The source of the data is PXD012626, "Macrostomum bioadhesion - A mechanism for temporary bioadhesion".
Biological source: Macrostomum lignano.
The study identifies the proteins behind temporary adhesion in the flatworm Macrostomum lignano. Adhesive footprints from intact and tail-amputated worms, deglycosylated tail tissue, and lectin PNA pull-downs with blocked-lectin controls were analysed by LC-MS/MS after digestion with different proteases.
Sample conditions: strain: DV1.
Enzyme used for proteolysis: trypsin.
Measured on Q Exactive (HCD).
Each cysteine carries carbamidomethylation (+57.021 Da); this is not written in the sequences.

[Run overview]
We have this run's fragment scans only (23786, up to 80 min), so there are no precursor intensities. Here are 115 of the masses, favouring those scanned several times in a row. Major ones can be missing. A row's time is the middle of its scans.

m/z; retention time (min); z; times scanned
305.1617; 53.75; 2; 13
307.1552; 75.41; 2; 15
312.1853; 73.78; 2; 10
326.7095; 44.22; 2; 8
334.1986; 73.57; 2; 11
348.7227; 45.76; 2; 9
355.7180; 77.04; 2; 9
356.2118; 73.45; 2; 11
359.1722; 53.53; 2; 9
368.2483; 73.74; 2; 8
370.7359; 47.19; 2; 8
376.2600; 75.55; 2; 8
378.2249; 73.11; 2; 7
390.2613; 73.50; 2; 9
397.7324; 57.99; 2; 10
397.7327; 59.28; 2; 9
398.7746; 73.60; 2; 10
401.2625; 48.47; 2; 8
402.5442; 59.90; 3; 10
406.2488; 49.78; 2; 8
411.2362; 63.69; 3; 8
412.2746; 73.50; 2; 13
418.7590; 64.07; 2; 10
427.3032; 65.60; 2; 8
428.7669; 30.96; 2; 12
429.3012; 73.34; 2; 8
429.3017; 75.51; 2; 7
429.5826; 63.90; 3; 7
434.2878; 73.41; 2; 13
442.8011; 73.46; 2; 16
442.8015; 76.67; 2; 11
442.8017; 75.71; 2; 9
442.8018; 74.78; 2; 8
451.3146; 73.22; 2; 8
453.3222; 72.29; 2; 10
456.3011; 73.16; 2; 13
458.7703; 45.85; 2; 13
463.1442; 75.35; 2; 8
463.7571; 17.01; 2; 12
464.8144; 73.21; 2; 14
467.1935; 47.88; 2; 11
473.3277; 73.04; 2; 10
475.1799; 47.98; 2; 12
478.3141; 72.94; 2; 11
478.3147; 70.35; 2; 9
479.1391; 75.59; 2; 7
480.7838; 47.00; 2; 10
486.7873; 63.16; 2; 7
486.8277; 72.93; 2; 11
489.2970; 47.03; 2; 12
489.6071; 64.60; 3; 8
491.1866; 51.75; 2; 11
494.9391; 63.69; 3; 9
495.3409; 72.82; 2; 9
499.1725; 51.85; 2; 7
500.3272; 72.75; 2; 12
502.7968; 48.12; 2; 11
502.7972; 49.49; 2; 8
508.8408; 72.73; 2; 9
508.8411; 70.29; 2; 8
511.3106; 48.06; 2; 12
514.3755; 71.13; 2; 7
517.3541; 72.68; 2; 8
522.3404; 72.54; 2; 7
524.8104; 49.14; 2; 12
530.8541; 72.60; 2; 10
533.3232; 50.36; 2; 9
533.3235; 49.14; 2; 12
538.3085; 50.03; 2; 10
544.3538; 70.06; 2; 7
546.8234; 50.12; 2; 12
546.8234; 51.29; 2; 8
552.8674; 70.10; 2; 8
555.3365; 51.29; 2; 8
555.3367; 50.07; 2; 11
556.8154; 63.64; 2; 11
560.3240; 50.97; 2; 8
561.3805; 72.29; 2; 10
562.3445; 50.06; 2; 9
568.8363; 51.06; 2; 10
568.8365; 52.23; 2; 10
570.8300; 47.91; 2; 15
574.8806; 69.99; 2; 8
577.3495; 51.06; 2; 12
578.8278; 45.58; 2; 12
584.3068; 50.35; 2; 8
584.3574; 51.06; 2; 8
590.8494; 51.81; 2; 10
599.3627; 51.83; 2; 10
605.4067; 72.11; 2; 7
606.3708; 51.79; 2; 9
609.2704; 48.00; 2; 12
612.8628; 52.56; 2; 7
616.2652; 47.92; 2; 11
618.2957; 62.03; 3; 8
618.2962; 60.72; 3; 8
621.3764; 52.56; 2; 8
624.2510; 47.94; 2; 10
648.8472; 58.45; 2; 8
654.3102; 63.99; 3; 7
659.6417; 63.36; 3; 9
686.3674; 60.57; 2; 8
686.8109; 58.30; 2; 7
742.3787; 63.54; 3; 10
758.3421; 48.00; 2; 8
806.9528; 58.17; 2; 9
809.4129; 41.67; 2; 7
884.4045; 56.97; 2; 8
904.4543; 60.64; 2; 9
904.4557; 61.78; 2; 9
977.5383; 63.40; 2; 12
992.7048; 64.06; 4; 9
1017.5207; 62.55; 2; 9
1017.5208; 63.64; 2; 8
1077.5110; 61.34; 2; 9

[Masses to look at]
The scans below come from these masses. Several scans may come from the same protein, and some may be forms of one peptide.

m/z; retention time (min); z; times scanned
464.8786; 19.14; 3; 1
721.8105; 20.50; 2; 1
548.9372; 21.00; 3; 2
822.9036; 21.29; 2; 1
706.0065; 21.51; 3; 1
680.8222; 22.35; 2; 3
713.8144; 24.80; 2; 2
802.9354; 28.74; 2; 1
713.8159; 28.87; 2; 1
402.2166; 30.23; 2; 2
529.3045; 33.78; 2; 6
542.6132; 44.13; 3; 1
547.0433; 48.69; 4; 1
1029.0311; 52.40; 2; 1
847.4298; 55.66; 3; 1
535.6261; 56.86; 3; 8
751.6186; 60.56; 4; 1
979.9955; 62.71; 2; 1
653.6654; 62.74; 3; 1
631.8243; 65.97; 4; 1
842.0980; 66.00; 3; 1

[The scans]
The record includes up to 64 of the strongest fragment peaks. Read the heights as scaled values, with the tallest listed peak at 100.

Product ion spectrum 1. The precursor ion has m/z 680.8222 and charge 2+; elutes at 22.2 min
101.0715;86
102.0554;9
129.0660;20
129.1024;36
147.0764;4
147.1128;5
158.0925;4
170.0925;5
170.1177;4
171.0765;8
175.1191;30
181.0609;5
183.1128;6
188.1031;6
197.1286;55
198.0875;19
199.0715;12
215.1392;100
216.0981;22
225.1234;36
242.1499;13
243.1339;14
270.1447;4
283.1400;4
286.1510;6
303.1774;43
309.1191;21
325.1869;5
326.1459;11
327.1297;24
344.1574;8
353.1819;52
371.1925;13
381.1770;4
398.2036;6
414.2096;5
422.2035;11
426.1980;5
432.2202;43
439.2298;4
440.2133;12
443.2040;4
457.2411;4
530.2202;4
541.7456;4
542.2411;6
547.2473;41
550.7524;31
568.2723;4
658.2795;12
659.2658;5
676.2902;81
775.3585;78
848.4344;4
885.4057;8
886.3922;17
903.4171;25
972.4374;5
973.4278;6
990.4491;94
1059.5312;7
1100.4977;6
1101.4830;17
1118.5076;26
Fragment matches:
175.1191 y1 +R
303.1774 y2 +Q
432.2202 y3 +E
547.2473 y4 +D
676.2902 y5 +E
775.3585 y6 +V
903.4171 y7 +Q
990.4491 y8 +S
1118.5076 y9 +Q
243.1339 b2 +EI
371.1925 b3 +Q
158.0925 y1-NH3
286.1510 y2-NH3
414.2096 y3-H2O
530.2202 y4-NH3
658.2795 y5-H2O
659.2658 y5-NH3
885.4057 y7-H2O
886.3922 y7-NH3
443.2040 y7-H2O++
972.4374 y8-H2O
973.4278 y8-NH3
1100.4977 y9-H2O
1101.4830 y9-NH3
550.7524 y9-H2O++
225.1234 b2-H2O
353.1819 b3-H2O
440.2133 b4-H2O
568.2723 b5-H2O
102.0554 a1
215.1392 a2
188.1031 int. QS-CO
198.0875 int. QS-H2O
216.0981 int. QS
242.1499 int. IQ
326.1459 int. QSQ-H2O
344.1574 int. QSQ
457.2411 int. IQSQ
101.0715 Imm-Q
Shortlist:
1. EIQSQVEDEQR [99%]

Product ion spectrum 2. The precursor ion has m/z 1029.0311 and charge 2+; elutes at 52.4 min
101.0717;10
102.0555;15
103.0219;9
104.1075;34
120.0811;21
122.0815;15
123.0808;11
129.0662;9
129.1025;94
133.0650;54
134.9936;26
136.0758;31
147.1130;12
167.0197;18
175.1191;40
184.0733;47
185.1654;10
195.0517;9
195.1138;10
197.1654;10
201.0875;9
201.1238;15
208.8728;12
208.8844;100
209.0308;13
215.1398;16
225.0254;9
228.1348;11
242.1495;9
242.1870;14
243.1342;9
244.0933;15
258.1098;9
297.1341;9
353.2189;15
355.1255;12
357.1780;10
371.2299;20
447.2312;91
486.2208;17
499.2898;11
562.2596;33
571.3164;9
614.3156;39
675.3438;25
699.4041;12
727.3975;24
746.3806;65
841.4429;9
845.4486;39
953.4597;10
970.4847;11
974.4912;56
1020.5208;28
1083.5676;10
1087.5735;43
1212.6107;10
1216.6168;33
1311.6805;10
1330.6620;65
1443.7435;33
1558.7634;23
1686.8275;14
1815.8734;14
Fragment matches:
175.1191 y1 +R
447.2312 y4 +SAN
562.2596 y5 +D
675.3438 y6 +L
746.3806 y7 +A
845.4486 y8 +V
974.4912 y9 +E
1087.5735 y10 +L
1216.6168 y11 +E
1330.6620 y12 +N
1443.7435 y13 +I
1558.7634 y14 +D
1686.8275 y15 +Q
1815.8734 y16 +E
242.1870 b2 +KL
371.2299 b3 +E
499.2898 b4 +Q
614.3156 b5 +D
727.3975 b6 +I
841.4429 b7 +N
970.4847 b8 +E
1083.5676 b9 +L
1212.6107 b10 +E
1311.6805 b11 +V
353.2189 b3-H2O
953.4597 b8-NH3
699.4041 a6
1020.5208 precursor-NH3++
215.1398 int. LE-CO
228.1348 int. IN
243.1342 int. LE
244.0933 int. QD
258.1098 int. EQ
357.1780 int. QDI
486.2208 int. LEQD
101.0717 Imm-Q
102.0555 Imm-E
Shortlist:
1. KLEQDINELEVALDSANR [99%]

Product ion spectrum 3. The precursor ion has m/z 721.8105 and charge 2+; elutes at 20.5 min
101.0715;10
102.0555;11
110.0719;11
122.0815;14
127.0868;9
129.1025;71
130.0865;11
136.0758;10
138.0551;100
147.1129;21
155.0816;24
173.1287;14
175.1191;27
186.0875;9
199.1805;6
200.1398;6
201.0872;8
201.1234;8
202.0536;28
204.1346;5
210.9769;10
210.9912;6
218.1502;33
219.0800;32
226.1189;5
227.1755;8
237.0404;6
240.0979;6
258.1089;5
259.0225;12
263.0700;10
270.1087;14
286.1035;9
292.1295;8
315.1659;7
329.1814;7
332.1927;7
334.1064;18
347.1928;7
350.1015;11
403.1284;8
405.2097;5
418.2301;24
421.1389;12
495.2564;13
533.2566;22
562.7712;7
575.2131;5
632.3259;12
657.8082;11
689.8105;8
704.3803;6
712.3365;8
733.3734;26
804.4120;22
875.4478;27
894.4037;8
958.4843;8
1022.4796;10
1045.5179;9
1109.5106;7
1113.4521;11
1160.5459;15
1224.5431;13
Fragment matches:
147.1129 y1 +K
218.1502 y2 +A
347.1928 y3 +E
418.2301 y4 +A
533.2566 y5 +D
632.3259 y6 +V
733.3734 y7 +T
804.4120 y8 +A
875.4478 y9 +A
1022.4796 y10 +M(+15.99)
1109.5106 y11 +S
1224.5431 y12 +D
219.0800 b2 +AM(+15.99)
334.1064 b3 +D
421.1389 b4 +S
129.1025 y1-H2O
130.0865 y1-NH3
200.1398 y2-H2O
201.1234 y2-NH3
329.1814 y3-H2O
958.4843 y10-CH4SO
1045.5179 y11-CH4SO
1160.5459 y12-CH4SO
155.0816 b2-CH4SO
270.1087 b3-CH4SO
403.1284 b4-H2O
575.2131 b6-CH4SO
689.8105 precursor-CH4SO++
350.1015 int. M(+15.99)DS
102.0555 Imm-E
Shortlist:
1. AM(+15.99)DSM(+15.99)AATVDAEAK [99%]

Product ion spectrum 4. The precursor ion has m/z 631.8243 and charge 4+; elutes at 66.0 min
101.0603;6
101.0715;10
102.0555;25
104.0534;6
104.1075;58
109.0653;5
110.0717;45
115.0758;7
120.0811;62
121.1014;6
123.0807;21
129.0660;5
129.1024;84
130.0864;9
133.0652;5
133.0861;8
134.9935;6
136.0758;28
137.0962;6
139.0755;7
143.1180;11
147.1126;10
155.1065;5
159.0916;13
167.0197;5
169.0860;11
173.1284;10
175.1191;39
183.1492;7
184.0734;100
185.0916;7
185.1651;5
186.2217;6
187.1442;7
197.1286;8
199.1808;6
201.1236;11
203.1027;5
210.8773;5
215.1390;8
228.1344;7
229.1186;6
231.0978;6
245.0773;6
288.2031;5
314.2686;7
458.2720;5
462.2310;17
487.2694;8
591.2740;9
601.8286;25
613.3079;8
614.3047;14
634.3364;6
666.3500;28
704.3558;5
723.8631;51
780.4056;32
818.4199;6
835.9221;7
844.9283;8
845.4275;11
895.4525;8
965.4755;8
Fragment matches:
175.1191 y1 +R
462.2310 y4 +SAE
591.2740 y5 +E
704.3558 y6 +L
601.8286 y10++
666.3500 y11++ +E
723.8631 y12++ +D
780.4056 y13++ +L
844.9283 y14++ +E
895.4525 y15++ +T
487.2694 b4
634.3364 b5 +F
965.4755 b8 +TTE
835.9221 y14-H2O++
818.4199 b7-H2O
101.0715 Imm-Q
102.0555 Imm-E
104.0534 Imm-M
120.0811 Imm-F
845.4275 y14++ M+1
Shortlist:
1. KLNMFTTELDELRTQLESAER [99%]

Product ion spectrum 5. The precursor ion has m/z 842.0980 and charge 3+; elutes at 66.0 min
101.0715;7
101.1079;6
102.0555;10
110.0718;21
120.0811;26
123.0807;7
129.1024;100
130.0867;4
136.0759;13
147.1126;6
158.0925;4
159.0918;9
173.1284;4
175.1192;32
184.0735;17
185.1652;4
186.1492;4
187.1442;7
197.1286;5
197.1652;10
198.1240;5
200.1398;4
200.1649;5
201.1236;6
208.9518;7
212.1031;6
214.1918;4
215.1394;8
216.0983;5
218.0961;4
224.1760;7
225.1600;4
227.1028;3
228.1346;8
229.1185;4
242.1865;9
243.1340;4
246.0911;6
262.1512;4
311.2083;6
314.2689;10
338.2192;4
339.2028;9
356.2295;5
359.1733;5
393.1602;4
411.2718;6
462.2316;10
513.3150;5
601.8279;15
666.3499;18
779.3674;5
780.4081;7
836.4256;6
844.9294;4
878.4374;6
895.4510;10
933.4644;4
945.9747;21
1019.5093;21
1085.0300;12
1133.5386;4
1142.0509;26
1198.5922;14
Same neutral mass as scan 4, at another charge and at about the same time. Shared peaks include scan 4's y1, y4, y10++, y11++, y13++, y14++ and y15++.
Fragment matches:
175.1192 y1 +R
462.2316 y4 +SAE
933.4644 y8
601.8279 y10++ +LR
666.3499 y11++ +E
780.4081 y13++ +LD
844.9294 y14++ +E
895.4510 y15++ +T
945.9747 y16++ +T
1019.5093 y17++ +F
1085.0300 y18++ +M
1142.0509 y19++ +N
1198.5922 y20++ +L
242.1865 b2 +KL
356.2295 b3 +N
158.0925 y1-NH3
1133.5386 y19-NH3++
224.1760 b2-H2O
225.1600 b2-NH3
338.2192 b3-H2O
339.2028 b3-NH3
101.1079 a1
214.1918 a2
200.1398 int. LN-CO
201.1236 int. LD-CO
215.1394 int. EL-CO
218.0961 int. NM-CO
228.1346 int. LN
229.1185 int. LD
243.1340 int. EL
246.0911 int. NM
359.1733 int. LNM
393.1602 int. NMF
101.0715 Imm-Q
102.0555 Imm-E
120.0811 Imm-F
Shortlist:
1. KLNMFTTELDELRTQLESAER [99%]

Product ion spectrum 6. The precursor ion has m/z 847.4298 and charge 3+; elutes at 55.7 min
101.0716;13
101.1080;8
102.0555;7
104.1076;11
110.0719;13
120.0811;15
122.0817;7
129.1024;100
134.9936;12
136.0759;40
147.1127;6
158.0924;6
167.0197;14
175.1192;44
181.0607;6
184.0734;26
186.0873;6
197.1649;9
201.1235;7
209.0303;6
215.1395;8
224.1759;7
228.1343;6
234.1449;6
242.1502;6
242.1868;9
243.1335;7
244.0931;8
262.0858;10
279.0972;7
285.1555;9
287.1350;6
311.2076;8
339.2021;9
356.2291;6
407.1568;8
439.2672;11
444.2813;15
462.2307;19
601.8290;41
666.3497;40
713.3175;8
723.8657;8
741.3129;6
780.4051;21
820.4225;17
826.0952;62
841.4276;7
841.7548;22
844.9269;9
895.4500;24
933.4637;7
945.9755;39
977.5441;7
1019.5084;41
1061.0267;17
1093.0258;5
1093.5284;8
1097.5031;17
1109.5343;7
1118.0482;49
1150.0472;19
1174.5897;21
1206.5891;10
Relative to scan 5, this peptide measures about 16.00 Da heavier. Shared peaks include that scan's y8, y10++, y11++, y13++, y14++, y15++, y16++ and y17++. Moved by the same mass, divided by the ion's charge: that scan's y18++ to 1093.0258, y19++ to 1150.0472, y20++ to 1206.5891.
Fragment matches:
175.1192 y1 +R
462.2307 y4 +SAE
933.4637 y8
601.8290 y10++ +LR
666.3497 y11++ +E
723.8657 y12++ +D
780.4051 y13++ +L
844.9269 y14++ +E
895.4500 y15++ +T
945.9755 y16++ +T
1019.5084 y17++ +F
1093.0258 y18++ +M(+15.99)
1150.0472 y19++ +N
1206.5891 y20++ +L
242.1868 b2 +KL
356.2291 b3 +N
158.0924 y1-NH3
287.1350 y2-NH3
1061.0267 y18-CH4SO++
1118.0482 y19-CH4SO++
1174.5897 y20-CH4SO++
224.1759 b2-H2O
339.2021 b3-NH3
439.2672 b4-CH4SO
243.1335 b4-H2O++
101.1080 a1
826.0952 precursor-CH4SO+++
841.4276 precursor-H2O+++
841.7548 precursor-NH3+++
228.1343 int. LN
242.1502 int. QL
262.0858 int. NM(+15.99)
101.0716 Imm-Q
102.0555 Imm-E
120.0811 Imm-F
1093.5284 y18++ M+1
Shortlist:
1. KLNM(+15.99)FTTELDELRTQLESAER [99%]

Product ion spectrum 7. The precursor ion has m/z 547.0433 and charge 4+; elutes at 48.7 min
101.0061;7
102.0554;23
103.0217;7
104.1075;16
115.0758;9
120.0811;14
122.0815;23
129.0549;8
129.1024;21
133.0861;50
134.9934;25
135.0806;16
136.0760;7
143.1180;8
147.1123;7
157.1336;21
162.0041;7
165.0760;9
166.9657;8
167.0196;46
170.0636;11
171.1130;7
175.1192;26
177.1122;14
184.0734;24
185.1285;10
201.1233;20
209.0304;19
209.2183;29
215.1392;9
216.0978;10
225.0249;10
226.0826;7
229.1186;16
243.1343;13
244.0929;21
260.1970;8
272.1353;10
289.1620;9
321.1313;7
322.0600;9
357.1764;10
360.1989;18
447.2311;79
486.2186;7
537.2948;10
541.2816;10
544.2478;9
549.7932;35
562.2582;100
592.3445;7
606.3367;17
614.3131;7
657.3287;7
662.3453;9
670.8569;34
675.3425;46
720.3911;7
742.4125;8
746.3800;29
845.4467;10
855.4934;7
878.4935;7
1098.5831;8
Compared with scan 2, the neutral mass is about 128.10 Da heavier. The peaks in common include that scan's y1, y4, y5, y6, y7 and y8. Moved by the same mass: that scan's b5 to 742.4125 (b6 here), b6 to 855.4934 (b7 here), b8 to 1098.5831 (b9 here).
Fragment matches:
175.1192 y1 +R
289.1620 y2 +N
360.1989 y3 +A
447.2311 y4 +S
562.2582 y5 +D
675.3425 y6 +L
746.3800 y7 +A
845.4467 y8 +V
129.1024 b2++ +KK
742.4125 b6
855.4934 b7 +I
1098.5831 b9 +NE
549.7932 b9++
606.3367 b10++ +L
670.8569 b11++ +E
720.3911 b12++ +V
272.1353 y2-NH3
544.2478 y5-H2O
657.3287 y6-H2O
541.2816 b9-NH3++
662.3453 b11-NH3++
143.1180 int. VA-CO
157.1336 int. AL-CO
171.1130 int. VA
185.1285 int. AL
201.1233 int. DI-CO
215.1392 int. LE-CO
216.0978 int. QD-CO
229.1186 int. DI
243.1343 int. LE
244.0929 int. QD
357.1764 int. QDI
486.2186 int. LEQD
102.0554 Imm-E
Shortlist:
1. KKLEQDINELEVALDSANR [99%]

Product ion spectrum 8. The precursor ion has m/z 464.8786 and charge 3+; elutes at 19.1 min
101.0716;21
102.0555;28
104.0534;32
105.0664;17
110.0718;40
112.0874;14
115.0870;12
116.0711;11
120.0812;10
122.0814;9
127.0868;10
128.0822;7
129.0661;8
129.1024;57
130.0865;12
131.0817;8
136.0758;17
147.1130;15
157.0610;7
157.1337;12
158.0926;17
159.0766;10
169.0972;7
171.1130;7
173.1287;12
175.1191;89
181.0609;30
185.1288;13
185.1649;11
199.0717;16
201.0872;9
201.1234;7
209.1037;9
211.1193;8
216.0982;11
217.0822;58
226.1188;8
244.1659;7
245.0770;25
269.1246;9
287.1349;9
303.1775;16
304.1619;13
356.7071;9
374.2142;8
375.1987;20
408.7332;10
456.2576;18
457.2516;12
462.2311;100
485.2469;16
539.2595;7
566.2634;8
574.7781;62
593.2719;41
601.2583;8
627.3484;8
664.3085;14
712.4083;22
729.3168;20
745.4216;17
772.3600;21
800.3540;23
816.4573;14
Fragment matches:
175.1191 y1 +R
304.1619 y2 +E
375.1987 y3 +A
462.2311 y4 +S
593.2719 y5 +M
664.3085 y6 +A
539.2595 y9++ +REQ
574.7781 y10++ +A
245.0770 b2 +DE
601.2583 b5 +ARE
729.3168 b6 +Q
800.3540 b7 +A
158.0926 y1-NH3
287.1349 y2-NH3
566.2634 y10-NH3++
217.0822 a2
772.3600 a7
131.0817 int. SA-CO
159.0766 int. SA
201.0872 int. EA
485.2469 int. AREQ
101.0716 Imm-Q
102.0555 Imm-E
104.0534 Imm-M
112.0874 Imm-R-NH3
Shortlist:
1. DEAREQAMSAER [99%]

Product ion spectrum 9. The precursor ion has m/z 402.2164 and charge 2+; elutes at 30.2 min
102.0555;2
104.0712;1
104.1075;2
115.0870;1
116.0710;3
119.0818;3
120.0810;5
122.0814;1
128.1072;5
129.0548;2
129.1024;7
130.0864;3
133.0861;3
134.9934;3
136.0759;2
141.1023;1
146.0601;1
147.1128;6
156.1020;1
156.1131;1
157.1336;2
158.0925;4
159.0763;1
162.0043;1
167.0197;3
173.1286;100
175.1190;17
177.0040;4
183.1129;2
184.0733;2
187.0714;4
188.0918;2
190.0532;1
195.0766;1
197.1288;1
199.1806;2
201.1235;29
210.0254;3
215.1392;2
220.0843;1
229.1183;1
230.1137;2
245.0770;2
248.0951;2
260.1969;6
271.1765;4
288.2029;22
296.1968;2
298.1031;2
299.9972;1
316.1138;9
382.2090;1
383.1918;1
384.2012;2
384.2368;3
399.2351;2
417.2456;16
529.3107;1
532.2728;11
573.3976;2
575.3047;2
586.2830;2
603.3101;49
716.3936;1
Fragment matches:
175.1190 y1 +R
288.2029 y2 +I
417.2456 y3 +E
532.2728 y4 +D
603.3101 y5 +A
716.3936 y6 +L
201.1235 b2 +SL
158.0925 y1-NH3
271.1765 y2-NH3
399.2351 y3-H2O
586.2830 y5-NH3
183.1129 b2-H2O
173.1286 a2
159.0763 int. AD-CO
187.0714 int. AD
245.0770 int. DE
298.1031 int. ADE-H2O
316.1138 int. ADE
102.0555 Imm-E
Shortlist:
1. SLADEIR [99%]

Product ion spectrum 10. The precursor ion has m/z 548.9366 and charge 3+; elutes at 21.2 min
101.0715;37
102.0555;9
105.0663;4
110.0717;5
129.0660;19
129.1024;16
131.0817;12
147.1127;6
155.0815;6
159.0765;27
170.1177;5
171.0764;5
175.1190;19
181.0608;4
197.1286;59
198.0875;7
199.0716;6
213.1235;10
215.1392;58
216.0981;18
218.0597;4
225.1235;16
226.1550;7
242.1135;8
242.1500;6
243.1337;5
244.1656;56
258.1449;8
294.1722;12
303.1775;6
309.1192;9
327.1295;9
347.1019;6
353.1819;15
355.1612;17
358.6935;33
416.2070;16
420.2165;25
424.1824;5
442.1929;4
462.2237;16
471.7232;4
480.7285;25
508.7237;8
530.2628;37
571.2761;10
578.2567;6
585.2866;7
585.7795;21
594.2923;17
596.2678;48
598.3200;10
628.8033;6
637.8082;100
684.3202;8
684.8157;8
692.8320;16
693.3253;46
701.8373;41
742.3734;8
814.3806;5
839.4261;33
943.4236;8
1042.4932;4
Relative to scan 1, the neutral mass is about 284.16 Da heavier. Recurring here: that scan's b2, y1 and y2.
Fragment matches:
175.1190 y1 +R
303.1775 y2 +Q
294.1722 y4++ +QR
358.6935 y5++ +E
416.2070 y6++ +D
480.7285 y7++ +E
530.2628 y8++ +V
594.2923 y9++ +Q
637.8082 y10++ +S
701.8373 y11++ +Q
243.1337 b2 +EI
943.4236 y7-NH3
471.7232 y7-H2O++
1042.4932 y8-NH3
585.2866 y9-H2O++
585.7795 y9-NH3++
628.8033 y10-H2O++
692.8320 y11-H2O++
693.3253 y11-NH3++
225.1235 b2-H2O
353.1819 b3-H2O
102.0555 a1
215.1392 a2
198.0875 int. QS-H2O
216.0981 int. QS
242.1500 int. IQ
101.0715 Imm-Q
Shortlist:
1. EIQSQVEDEQRQR [99%]

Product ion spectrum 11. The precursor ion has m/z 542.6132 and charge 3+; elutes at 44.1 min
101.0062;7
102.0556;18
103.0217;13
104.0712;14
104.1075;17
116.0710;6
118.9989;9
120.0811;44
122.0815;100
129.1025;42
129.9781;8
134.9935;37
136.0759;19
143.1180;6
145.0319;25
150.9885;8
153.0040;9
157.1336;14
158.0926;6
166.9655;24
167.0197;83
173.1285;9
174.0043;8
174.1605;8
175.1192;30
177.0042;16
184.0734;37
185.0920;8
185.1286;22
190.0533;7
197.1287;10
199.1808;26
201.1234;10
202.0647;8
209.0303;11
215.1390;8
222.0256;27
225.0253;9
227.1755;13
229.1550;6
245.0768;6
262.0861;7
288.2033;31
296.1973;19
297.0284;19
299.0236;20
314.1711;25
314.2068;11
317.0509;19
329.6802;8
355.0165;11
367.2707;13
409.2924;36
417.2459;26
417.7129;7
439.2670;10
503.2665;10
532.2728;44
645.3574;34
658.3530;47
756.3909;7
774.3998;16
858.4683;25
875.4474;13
Fragment matches:
175.1192 y1 +R
288.2033 y2 +L
417.2459 y3 +E
532.2728 y4 +D
645.3574 y5 +L
774.3998 y6 +E
875.4474 y7 +T
503.2665 b4
158.0926 y1-NH3
756.3909 y6-H2O
439.2670 b4-CH4SO
417.7129 b7-H2O++
102.0556 Imm-E
120.0811 Imm-F
Shortlist:
1. KLNM(+15.99)FTTELDELR [99%]

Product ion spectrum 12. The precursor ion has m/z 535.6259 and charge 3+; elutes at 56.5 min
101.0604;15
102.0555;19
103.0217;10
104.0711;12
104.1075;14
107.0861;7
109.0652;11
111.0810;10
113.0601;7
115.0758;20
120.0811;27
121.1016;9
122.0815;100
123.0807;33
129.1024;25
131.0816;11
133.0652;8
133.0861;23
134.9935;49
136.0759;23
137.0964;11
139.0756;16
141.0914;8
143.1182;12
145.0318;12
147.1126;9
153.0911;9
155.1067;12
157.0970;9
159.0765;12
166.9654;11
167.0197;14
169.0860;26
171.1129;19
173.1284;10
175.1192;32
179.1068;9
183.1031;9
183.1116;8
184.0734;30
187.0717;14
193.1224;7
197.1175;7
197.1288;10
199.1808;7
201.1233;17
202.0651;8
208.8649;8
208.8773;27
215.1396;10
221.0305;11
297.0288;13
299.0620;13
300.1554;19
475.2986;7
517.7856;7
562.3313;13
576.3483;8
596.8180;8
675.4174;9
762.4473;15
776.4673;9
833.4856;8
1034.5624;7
Fragment matches:
175.1192 y1 +R
475.2986 y4 +ATK
562.3313 y5 +S
675.4174 y6 +L
762.4473 y7 +S
833.4856 y8 +A
1034.5624 y10 +SN
517.7856 y10++
596.8180 y12++ +SA
171.1129 b2 +IG
300.1554 b3 +E
143.1182 a2
102.0555 Imm-E
Shortlist:
1. IGELSASNASLSATKR [99%]

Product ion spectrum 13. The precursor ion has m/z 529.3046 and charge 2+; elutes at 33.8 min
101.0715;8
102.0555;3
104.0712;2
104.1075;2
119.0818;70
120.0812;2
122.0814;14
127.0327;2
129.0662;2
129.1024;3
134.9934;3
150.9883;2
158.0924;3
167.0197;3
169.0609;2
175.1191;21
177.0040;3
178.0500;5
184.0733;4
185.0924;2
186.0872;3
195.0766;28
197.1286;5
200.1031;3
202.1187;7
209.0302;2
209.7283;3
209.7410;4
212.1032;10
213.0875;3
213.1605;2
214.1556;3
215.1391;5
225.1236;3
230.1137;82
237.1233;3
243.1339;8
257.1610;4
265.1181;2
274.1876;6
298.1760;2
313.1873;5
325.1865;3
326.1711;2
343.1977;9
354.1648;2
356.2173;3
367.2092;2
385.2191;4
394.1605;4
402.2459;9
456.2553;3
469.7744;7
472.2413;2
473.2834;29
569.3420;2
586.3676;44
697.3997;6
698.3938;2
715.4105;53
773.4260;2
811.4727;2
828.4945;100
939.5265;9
Fragment matches:
175.1191 y1 +R
274.1876 y2 +V
402.2459 y3 +Q
473.2834 y4 +A
586.3676 y5 +L
715.4105 y6 +E
828.4945 y7 +L
230.1137 b2 +TQ
343.1977 b3 +L
472.2413 b4 +E
158.0924 y1-NH3
257.1610 y2-NH3
385.2191 y3-NH3
456.2553 y4-NH3
569.3420 y5-NH3
697.3997 y6-H2O
811.4727 y7-NH3
939.5265 y8-NH3
469.7744 y8-H2O++
212.1032 b2-H2O
213.0875 b2-NH3
325.1865 b3-H2O
326.1711 b3-NH3
202.1187 a2
200.1031 int. AQ
215.1391 int. LE-CO
225.1236 int. LE-H2O
243.1339 int. LE
313.1873 int. LAQ
356.2173 int. LEL
101.0715 Imm-Q
102.0555 Imm-E
Shortlist:
1. TQLELAQVR [99%]

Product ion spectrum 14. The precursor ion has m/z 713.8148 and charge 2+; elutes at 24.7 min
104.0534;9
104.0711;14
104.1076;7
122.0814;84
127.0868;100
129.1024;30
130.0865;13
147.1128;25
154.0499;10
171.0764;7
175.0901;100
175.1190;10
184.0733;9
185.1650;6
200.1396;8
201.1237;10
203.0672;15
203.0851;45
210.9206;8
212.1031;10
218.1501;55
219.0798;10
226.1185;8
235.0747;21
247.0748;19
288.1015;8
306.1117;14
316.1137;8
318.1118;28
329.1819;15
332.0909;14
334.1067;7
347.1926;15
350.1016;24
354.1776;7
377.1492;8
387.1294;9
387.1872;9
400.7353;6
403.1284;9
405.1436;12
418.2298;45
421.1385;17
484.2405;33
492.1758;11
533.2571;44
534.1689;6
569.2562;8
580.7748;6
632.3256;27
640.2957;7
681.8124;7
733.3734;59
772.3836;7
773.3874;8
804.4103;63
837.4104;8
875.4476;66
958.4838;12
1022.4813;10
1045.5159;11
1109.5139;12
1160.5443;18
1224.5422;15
Compared with scan 3, the neutral mass is about 15.99 Da lighter. The peaks in common include that scan's y5, y6, y7, y8, y9, y10, y11 and y12. Shifted by that mass: that scan's b2 to 203.0851, b3 to 318.1118, b4 to 405.1436.
Fragment matches:
147.1128 y1 +K
218.1501 y2 +A
347.1926 y3 +E
418.2298 y4 +A
533.2571 y5 +D
632.3256 y6 +V
733.3734 y7 +T
804.4103 y8 +A
875.4476 y9 +A
1022.4813 y10 +M(+15.99)
1109.5139 y11 +S
1224.5422 y12 +D
203.0851 b2 +AM
318.1118 b3 +D
405.1436 b4 +S
129.1024 y1-H2O
130.0865 y1-NH3
200.1396 y2-H2O
201.1237 y2-NH3
329.1819 y3-H2O
958.4838 y10-CH4SO
1045.5159 y11-CH4SO
1160.5443 y12-CH4SO
387.1294 b4-H2O
534.1689 b5-H2O
175.0901 a2
377.1492 a4
681.8124 precursor-CH4SO++
203.0672 int. DS
219.0798 int. M(+15.99)A
235.0747 int. SM(+15.99)
247.0748 int. MD
288.1015 int. SM(+15.99)A-H2O
306.1117 int. SM(+15.99)A
316.1137 int. DAE
332.0909 int. DSM(+15.99)-H2O
334.1067 int. MDS
350.1016 int. DSM(+15.99)
387.1872 int. ATVD
421.1385 int. DSM(+15.99)A
104.0534 Imm-M
Shortlist:
1. AMDSM(+15.99)AATVDAEAK [99%]

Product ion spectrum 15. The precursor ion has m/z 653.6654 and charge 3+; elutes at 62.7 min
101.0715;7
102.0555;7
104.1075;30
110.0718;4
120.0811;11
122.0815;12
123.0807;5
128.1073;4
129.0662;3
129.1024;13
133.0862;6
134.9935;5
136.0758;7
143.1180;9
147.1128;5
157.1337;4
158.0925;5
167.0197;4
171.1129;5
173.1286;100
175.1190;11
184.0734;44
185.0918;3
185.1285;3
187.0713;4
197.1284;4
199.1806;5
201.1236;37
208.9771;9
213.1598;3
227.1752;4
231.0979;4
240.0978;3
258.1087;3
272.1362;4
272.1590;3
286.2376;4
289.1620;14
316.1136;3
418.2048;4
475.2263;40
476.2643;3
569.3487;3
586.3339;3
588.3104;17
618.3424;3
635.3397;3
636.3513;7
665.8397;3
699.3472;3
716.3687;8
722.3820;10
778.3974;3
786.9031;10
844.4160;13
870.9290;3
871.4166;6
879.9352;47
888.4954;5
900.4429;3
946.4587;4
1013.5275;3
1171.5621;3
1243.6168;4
Fragment matches:
175.1190 y1 +R
289.1620 y3 +GG
418.2048 y4 +E
475.2263 y5 +G
588.3104 y6 +L
716.3687 y7 +Q
946.4587 y9 +TE
665.8397 y12++ +RDL
722.3820 y13++ +I
786.9031 y14++ +E
844.4160 y15++ +D
879.9352 y16++ +A
201.1236 b2 +SL
272.1590 b3 +A
900.4429 b8
1013.5275 b9 +L
1243.6168 b11 +TE
158.0925 y1-NH3
272.1362 y3-NH3
699.3472 y7-NH3
778.3974 y14-NH3++
870.9290 y16-H2O++
871.4166 y16-NH3++
173.1286 a2
143.1180 int. LG-CO
157.1337 int. LA-CO
171.1129 int. LG
185.1285 int. LA
187.0713 int. AD
231.0979 int. TE
240.0978 int. EQ-H2O
258.1087 int. EQ
316.1136 int. ADE
101.0715 Imm-Q
102.0555 Imm-E
Shortlist:
1. SLADEIRDLTEQLGEGGR [99%]

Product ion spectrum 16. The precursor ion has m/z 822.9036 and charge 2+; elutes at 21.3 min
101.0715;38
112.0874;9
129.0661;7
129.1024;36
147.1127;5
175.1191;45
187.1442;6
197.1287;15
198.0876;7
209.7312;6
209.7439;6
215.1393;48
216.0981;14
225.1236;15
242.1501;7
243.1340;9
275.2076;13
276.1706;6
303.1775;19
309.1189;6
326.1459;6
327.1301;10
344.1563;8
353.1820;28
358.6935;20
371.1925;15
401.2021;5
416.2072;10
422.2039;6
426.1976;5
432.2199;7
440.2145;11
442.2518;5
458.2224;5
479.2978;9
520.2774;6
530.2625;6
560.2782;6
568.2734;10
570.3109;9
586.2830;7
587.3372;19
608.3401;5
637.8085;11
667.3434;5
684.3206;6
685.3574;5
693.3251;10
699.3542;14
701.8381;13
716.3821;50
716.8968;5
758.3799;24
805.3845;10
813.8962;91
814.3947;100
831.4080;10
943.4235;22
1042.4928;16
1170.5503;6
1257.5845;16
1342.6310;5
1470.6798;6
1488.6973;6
Same neutral mass as scan 10, in a different charge state and at about the same time. Recurring here: scan 10's b2, y1, y2, y6++, y8++, y10++ and y11++.
Fragment matches:
175.1191 y1 +R
303.1775 y2 +Q
587.3372 y4 +QR
716.3821 y5 +E
831.4080 y6 +D
416.2072 y6++
530.2625 y8++ +VE
637.8085 y10++ +SQ
701.8381 y11++ +Q
758.3799 y12++ +I
243.1340 b2 +EI
371.1925 b3 +Q
458.2224 b4 +S
586.2830 b5 +Q
685.3574 b6 +V
814.3947 b7 +E
1342.6310 b11
1470.6798 b12 +Q
442.2518 y3-NH3
570.3109 y4-NH3
699.3542 y5-NH3
943.4235 y7-NH3
1042.4928 y8-NH3
1170.5503 y9-NH3
1257.5845 y10-NH3
693.3251 y11-NH3++
225.1236 b2-H2O
353.1820 b3-H2O
440.2145 b4-H2O
568.2734 b5-H2O
667.3434 b6-H2O
215.1393 a2
813.8962 precursor-H2O++
198.0876 int. QS-H2O
216.0981 int. QS
242.1501 int. IQ
326.1459 int. QSQ-H2O
344.1563 int. QSQ
101.0715 Imm-Q
112.0874 Imm-R-NH3
Shortlist:
1. EIQSQVEDEQRQR [99%]

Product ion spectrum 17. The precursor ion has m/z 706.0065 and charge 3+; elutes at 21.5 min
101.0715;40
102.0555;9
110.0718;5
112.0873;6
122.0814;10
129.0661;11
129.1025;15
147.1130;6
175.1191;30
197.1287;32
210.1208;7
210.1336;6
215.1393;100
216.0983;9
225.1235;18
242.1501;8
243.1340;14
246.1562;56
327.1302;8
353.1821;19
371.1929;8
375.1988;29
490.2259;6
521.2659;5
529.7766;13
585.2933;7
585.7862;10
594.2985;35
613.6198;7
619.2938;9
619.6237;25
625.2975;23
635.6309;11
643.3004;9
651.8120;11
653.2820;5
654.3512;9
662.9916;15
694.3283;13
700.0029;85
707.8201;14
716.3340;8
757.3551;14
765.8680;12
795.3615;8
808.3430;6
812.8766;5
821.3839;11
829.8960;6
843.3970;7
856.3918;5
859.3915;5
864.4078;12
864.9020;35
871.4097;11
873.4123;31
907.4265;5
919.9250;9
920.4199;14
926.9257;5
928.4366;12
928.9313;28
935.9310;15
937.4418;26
Against scan 16, the neutral mass is about 471.21 Da heavier. Shared peaks include that scan's b2, b3 and y1. Moved by the same mass, divided by the ion's charge: scan 16's y6++ to 651.8120 (y10++ here), y8++ to 765.8680 (y12++ here), y10++ to 873.4123 (y14++ here), y11++ to 937.4418 (y15++ here).
Fragment matches:
175.1191 y1 +R
246.1562 y2 +A
375.1988 y3 +E
490.2259 y4 +D
529.7766 y8++
594.2985 y9++ +E
651.8120 y10++ +D
716.3340 y11++ +E
765.8680 y12++ +V
829.8960 y13++ +Q
873.4123 y14++ +S
937.4418 y15++ +Q
625.2975 y15+++
662.9916 y16+++ +I
243.1340 b2 +EI
371.1929 b3 +Q
871.4097 b14++
935.9310 b15++ +E
757.3551 y6-NH3
521.2659 y8-NH3++
585.2933 y9-H2O++
585.7862 y9-NH3++
643.3004 y10-NH3++
707.8201 y11-NH3++
821.3839 y13-NH3++
864.4078 y14-H2O++
864.9020 y14-NH3++
928.4366 y15-H2O++
928.9313 y15-NH3++
225.1235 b2-H2O
353.1821 b3-H2O
926.9257 b15-H2O++
102.0555 a1
215.1393 a2
700.0029 precursor-H2O+++
216.0983 int. QS
242.1501 int. IQ
101.0715 Imm-Q
112.0873 Imm-R-NH3
Shortlist:
1. EIQSQVEDEQRQRDEAR [99%]

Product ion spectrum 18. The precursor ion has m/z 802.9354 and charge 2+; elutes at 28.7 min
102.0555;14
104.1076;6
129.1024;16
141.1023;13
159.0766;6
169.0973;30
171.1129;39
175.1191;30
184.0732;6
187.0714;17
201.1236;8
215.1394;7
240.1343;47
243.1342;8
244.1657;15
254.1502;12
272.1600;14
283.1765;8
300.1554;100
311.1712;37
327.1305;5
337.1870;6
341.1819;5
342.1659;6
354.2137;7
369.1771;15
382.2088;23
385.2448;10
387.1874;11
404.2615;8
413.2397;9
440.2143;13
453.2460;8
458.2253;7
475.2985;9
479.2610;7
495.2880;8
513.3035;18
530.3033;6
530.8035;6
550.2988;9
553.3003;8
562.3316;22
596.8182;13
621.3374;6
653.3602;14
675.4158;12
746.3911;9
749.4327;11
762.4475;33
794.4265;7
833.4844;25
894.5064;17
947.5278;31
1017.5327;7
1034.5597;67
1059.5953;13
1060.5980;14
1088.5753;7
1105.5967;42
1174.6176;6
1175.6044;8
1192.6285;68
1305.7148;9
Same neutral mass as scan 12, in a different charge state, but 28 min earlier. The peaks in common include scan 12's y1, y4, y5, y6, y7, y8, y10 and y12++.
Fragment matches:
175.1191 y1 +R
404.2615 y3 +TK
475.2985 y4 +A
562.3316 y5 +S
675.4158 y6 +L
762.4475 y7 +S
833.4844 y8 +A
947.5278 y9 +N
1034.5597 y10 +S
1105.5967 y11 +A
553.3003 y11++
1192.6285 y12 +S
596.8182 y12++
1305.7148 y13 +L
653.3602 y13++
746.3911 y15++ +GE
171.1129 b2 +IG
300.1554 b3 +E
413.2397 b4 +L
1017.5327 y10-NH3
1088.5753 y11-NH3
1174.6176 y12-H2O
1175.6044 y12-NH3
272.1600 a3
385.2448 a4
794.4265 precursor-NH3++
159.0766 int. SA
187.0714 int. GE
201.1236 int. LS
215.1394 int. EL-CO
243.1342 int. EL
387.1874 int. GELS
102.0555 Imm-E
Shortlist:
1. IGELSASNASLSATKR [99%]

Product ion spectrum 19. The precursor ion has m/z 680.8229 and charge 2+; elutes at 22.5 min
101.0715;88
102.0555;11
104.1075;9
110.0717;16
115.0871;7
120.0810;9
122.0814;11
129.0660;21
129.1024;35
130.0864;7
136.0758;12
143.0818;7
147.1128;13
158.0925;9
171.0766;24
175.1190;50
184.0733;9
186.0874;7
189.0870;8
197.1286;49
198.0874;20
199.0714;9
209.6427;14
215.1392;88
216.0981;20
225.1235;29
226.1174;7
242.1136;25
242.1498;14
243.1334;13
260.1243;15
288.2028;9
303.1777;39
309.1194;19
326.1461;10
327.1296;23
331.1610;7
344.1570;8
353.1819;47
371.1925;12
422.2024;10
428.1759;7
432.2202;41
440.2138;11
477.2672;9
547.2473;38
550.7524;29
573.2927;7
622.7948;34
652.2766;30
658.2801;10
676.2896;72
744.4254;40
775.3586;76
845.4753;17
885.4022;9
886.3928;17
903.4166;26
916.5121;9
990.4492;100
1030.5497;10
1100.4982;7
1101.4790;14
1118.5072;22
Same precursor as scan 1 and at about the same time. Recurring here: that scan's y2, y3, y4, y5, y6, y7, y8 and y9.
Fragment matches:
175.1190 y1 +R
303.1777 y2 +Q
432.2202 y3 +E
547.2473 y4 +D
676.2896 y5 +E
775.3586 y6 +V
903.4166 y7 +Q
990.4492 y8 +S
1118.5072 y9 +Q
243.1334 b2 +EI
371.1925 b3 +Q
158.0925 y1-NH3
658.2801 y5-H2O
885.4022 y7-H2O
886.3928 y7-NH3
1100.4982 y9-H2O
1101.4790 y9-NH3
550.7524 y9-H2O++
225.1235 b2-H2O
353.1819 b3-H2O
440.2138 b4-H2O
102.0555 a1
215.1392 a2
198.0874 int. QS-H2O
216.0981 int. QS
242.1498 int. IQ
326.1461 int. QSQ-H2O
344.1570 int. QSQ
101.0715 Imm-Q
Shortlist:
1. EIQSQVEDEQR [99%]

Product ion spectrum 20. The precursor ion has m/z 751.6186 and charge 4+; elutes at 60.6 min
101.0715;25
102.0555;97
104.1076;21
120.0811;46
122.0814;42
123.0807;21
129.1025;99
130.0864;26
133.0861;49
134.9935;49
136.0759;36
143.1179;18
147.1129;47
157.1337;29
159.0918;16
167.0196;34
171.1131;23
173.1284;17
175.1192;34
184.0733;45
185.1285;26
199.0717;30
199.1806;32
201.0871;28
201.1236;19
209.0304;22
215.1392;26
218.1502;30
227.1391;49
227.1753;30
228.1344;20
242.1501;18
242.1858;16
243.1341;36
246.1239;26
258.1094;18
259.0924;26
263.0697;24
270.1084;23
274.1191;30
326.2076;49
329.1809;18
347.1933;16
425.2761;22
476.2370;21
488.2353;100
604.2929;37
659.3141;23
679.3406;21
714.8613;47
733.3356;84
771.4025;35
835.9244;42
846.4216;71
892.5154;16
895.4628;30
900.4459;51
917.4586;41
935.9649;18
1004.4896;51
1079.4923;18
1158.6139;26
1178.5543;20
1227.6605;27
Fragment matches:
147.1129 y1 +K
218.1502 y2 +A
347.1933 y3 +E
476.2370 y4 +E
604.2929 y5 +Q
733.3356 y6 +E
846.4216 y7 +L
917.4586 y8 +A
1004.4896 y9 +S
659.3141 b5
679.3406 b11++
714.8613 b12++ +A
771.4025 b13++ +L
835.9244 b14++ +E
900.4459 b15++ +E
935.9649 b16++ +A
129.1025 y1-H2O
130.0864 y1-NH3
201.1236 y2-NH3
329.1809 y3-H2O
101.0715 Imm-Q
102.0555 Imm-E
Shortlist:
1. RLEMEKEELQAALEEAESALEQEEAK [99%]

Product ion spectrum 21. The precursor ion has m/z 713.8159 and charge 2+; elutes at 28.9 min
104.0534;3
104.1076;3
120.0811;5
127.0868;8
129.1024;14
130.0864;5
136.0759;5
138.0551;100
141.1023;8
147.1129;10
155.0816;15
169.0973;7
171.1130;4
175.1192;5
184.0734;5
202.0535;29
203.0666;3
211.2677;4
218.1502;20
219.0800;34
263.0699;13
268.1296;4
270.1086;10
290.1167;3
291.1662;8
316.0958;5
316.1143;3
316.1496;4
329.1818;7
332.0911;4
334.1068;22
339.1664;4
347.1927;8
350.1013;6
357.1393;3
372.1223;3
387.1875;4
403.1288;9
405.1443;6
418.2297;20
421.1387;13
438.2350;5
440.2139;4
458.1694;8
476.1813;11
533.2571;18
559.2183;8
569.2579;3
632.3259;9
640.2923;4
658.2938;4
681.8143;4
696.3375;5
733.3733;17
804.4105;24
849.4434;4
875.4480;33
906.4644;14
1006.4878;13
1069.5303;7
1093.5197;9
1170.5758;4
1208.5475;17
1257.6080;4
The same precursor as scan 14, but 4 min later. A modification may sit on another residue here, which would move the fragments between the two sites. Recurring here: scan 14's y2, y3, y4, y5, y6, y7, y8 and y9.
Fragment matches:
147.1129 y1 +K
218.1502 y2 +A
347.1927 y3 +E
418.2297 y4 +A
533.2571 y5 +D
632.3259 y6 +V
733.3733 y7 +T
804.4105 y8 +A
875.4480 y9 +A
1006.4878 y10 +M
1093.5197 y11 +S
1208.5475 y12 +D
219.0800 b2 +AM(+15.99)
334.1068 b3 +D
421.1387 b4 +S
129.1024 y1-H2O
130.0864 y1-NH3
329.1818 y3-H2O
155.0816 b2-CH4SO
270.1086 b3-CH4SO
316.0958 b3-H2O
357.1393 b4-CH4SO
403.1288 b4-H2O
559.2183 b6-CH4SO
681.8143 precursor-CH4SO++
203.0666 int. DS
263.0699 int. M(+15.99)D
290.1167 int. SMA
316.1143 int. DAE
316.1496 int. TVD
332.0911 int. M(+15.99)DS-H2O
350.1013 int. M(+15.99)DS
387.1875 int. ATVD
405.1443 int. DSMA
104.0534 Imm-M
Shortlist:
1. AM(+15.99)DSMAATVDAEAK [99%]

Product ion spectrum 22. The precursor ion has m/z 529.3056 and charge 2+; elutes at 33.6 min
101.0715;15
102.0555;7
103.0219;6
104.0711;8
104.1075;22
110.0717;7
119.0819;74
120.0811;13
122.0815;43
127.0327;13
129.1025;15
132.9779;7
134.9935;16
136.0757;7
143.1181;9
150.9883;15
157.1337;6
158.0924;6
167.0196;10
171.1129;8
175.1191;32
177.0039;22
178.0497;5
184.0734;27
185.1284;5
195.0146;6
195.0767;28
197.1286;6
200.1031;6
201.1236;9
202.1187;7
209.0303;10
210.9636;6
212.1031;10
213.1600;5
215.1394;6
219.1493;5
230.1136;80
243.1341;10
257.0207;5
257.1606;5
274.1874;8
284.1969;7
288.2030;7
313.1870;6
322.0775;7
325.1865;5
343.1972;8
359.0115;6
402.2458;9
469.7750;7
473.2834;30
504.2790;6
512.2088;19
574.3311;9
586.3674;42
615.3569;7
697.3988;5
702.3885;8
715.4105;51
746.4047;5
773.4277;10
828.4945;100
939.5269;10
Same precursor as scan 13 and at about the same time. Recurring here: scan 13's b3, y1, y2, y3, y4, y5, y6 and y7.
Fragment matches:
175.1191 y1 +R
274.1874 y2 +V
402.2458 y3 +Q
473.2834 y4 +A
586.3674 y5 +L
715.4105 y6 +E
828.4945 y7 +L
230.1136 b2 +TQ
343.1972 b3 +L
158.0924 y1-NH3
257.1606 y2-NH3
697.3988 y6-H2O
939.5269 y8-NH3
469.7750 y8-H2O++
212.1031 b2-H2O
325.1865 b3-H2O
202.1187 a2
157.1337 int. LA-CO
185.1284 int. LA
200.1031 int. AQ
215.1394 int. LE-CO
243.1341 int. LE
313.1870 int. LAQ
101.0715 Imm-Q
102.0555 Imm-E
Shortlist:
1. TQLELAQVR [99%]
Likely also present: GLLAQSGAIAR (2+, m/z 528.81): b2 171.1129, b3 284.1969, y6 574.3311, y7 702.3885, y8 773.4277

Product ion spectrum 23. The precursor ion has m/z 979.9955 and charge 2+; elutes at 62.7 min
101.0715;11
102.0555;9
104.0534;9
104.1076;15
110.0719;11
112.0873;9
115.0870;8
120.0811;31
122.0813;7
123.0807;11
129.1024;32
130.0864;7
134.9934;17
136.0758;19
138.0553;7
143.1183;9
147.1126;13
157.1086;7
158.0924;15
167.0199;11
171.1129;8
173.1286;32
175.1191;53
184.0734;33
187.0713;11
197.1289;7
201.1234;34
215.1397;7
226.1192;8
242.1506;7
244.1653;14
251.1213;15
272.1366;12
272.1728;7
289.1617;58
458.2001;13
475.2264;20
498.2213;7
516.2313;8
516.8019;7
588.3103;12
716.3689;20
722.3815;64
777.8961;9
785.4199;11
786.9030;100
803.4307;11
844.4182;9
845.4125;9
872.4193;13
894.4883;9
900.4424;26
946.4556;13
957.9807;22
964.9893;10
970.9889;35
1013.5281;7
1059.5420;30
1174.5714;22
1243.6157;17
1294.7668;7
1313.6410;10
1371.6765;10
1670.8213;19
The same neutral mass as scan 15, in a different charge state and at about the same time. The peaks in common include that scan's y3, y5, y6, y7, y9, y13++, y14++ and y15++.
Fragment matches:
175.1191 y1 +R
289.1617 y3 +GG
475.2264 y5 +GE
588.3103 y6 +L
716.3689 y7 +Q
845.4125 y8 +E
946.4556 y9 +T
1059.5420 y10 +L
1174.5714 y11 +D
722.3815 y13++ +IR
786.9030 y14++ +E
844.4182 y15++ +D
201.1234 b2 +SL
516.2313 b5 +ADE
785.4199 b7 +IR
900.4424 b8 +D
1013.5281 b9 +L
1243.6157 b11 +TE
1371.6765 b12 +Q
1670.8213 b15 +LGE
157.1086 y1-H2O
158.0924 y1-NH3
272.1366 y3-NH3
458.2001 y5-NH3
1313.6410 y12-NH3
777.8961 y14-H2O++
498.2213 b5-H2O
173.1286 a2
244.1653 a3
970.9889 precursor-H2O++
143.1183 int. LG-CO
171.1129 int. LG
187.0713 int. AD
197.1289 int. LT-H2O
215.1397 int. LT
242.1506 int. QL
101.0715 Imm-Q
102.0555 Imm-E
112.0873 Imm-R-NH3
Shortlist:
1. SLADEIRDLTEQLGEGGR [99%]

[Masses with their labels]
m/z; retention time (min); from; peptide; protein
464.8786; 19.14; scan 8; DEAREQAMSAER; Myosin heavy chain (A0A267EE99)
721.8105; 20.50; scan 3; AM(+15.99)DSM(+15.99)AATVDAEAK; Myosin heavy chain (A0A267EE99)
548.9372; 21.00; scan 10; EIQSQVEDEQRQR; Myosin heavy chain (A0A267EE99)
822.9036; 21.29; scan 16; EIQSQVEDEQRQR; Myosin heavy chain (A0A267EE99)
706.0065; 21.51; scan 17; EIQSQVEDEQRQRDEAR; Myosin heavy chain (A0A267EE99)
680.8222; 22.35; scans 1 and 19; EIQSQVEDEQR; Myosin heavy chain (A0A267EE99)
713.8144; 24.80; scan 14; AMDSM(+15.99)AATVDAEAK; Myosin heavy chain (A0A267EE99)
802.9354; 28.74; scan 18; IGELSASNASLSATKR; Myosin heavy chain (A0A267EE99)
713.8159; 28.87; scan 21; AM(+15.99)DSMAATVDAEAK; Myosin heavy chain (A0A267EE99)
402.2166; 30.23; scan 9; SLADEIR; Myosin heavy chain (A0A267EE99)
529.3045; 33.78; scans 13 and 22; TQLELAQVR; Myosin heavy chain (A0A267EE99)
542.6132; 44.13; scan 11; KLNM(+15.99)FTTELDELR; Myosin heavy chain (A0A267EE99)
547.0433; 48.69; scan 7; KKLEQDINELEVALDSANR; Myosin heavy chain (A0A267EE99)
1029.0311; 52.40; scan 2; KLEQDINELEVALDSANR; Myosin heavy chain (A0A267EE99)
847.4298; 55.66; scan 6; KLNM(+15.99)FTTELDELRTQLESAER; Myosin heavy chain (A0A267EE99)
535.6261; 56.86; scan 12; IGELSASNASLSATKR; Myosin heavy chain (A0A267EE99)
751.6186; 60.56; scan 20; RLEMEKEELQAALEEAESALEQEEAK; Myosin heavy chain (A0A267EE99)
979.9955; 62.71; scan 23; SLADEIRDLTEQLGEGGR; Myosin heavy chain (A0A267EE99)
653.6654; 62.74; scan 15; SLADEIRDLTEQLGEGGR; Myosin heavy chain (A0A267EE99)
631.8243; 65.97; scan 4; KLNMFTTELDELRTQLESAER; Myosin heavy chain (A0A267EE99)
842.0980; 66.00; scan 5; KLNMFTTELDELRTQLESAER; Myosin heavy chain (A0A267EE99)

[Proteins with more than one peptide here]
- Scans 1, 2, 3, 4, 5, 6, 7, 8, 9, 10, 11, 12, 13, 14, 15, 16, 17, 18, 19, 20, 21, 22 and 23: 14 peptides of Myosin heavy chain (BOX15_Mlig030327g1, A0A267EE99). These scans cover residues 1501-1518, 1529-1554, 1558-1566, 1590-1603, 1613-1631, 1649-1694 and 1710-1725 of its 1943 residues.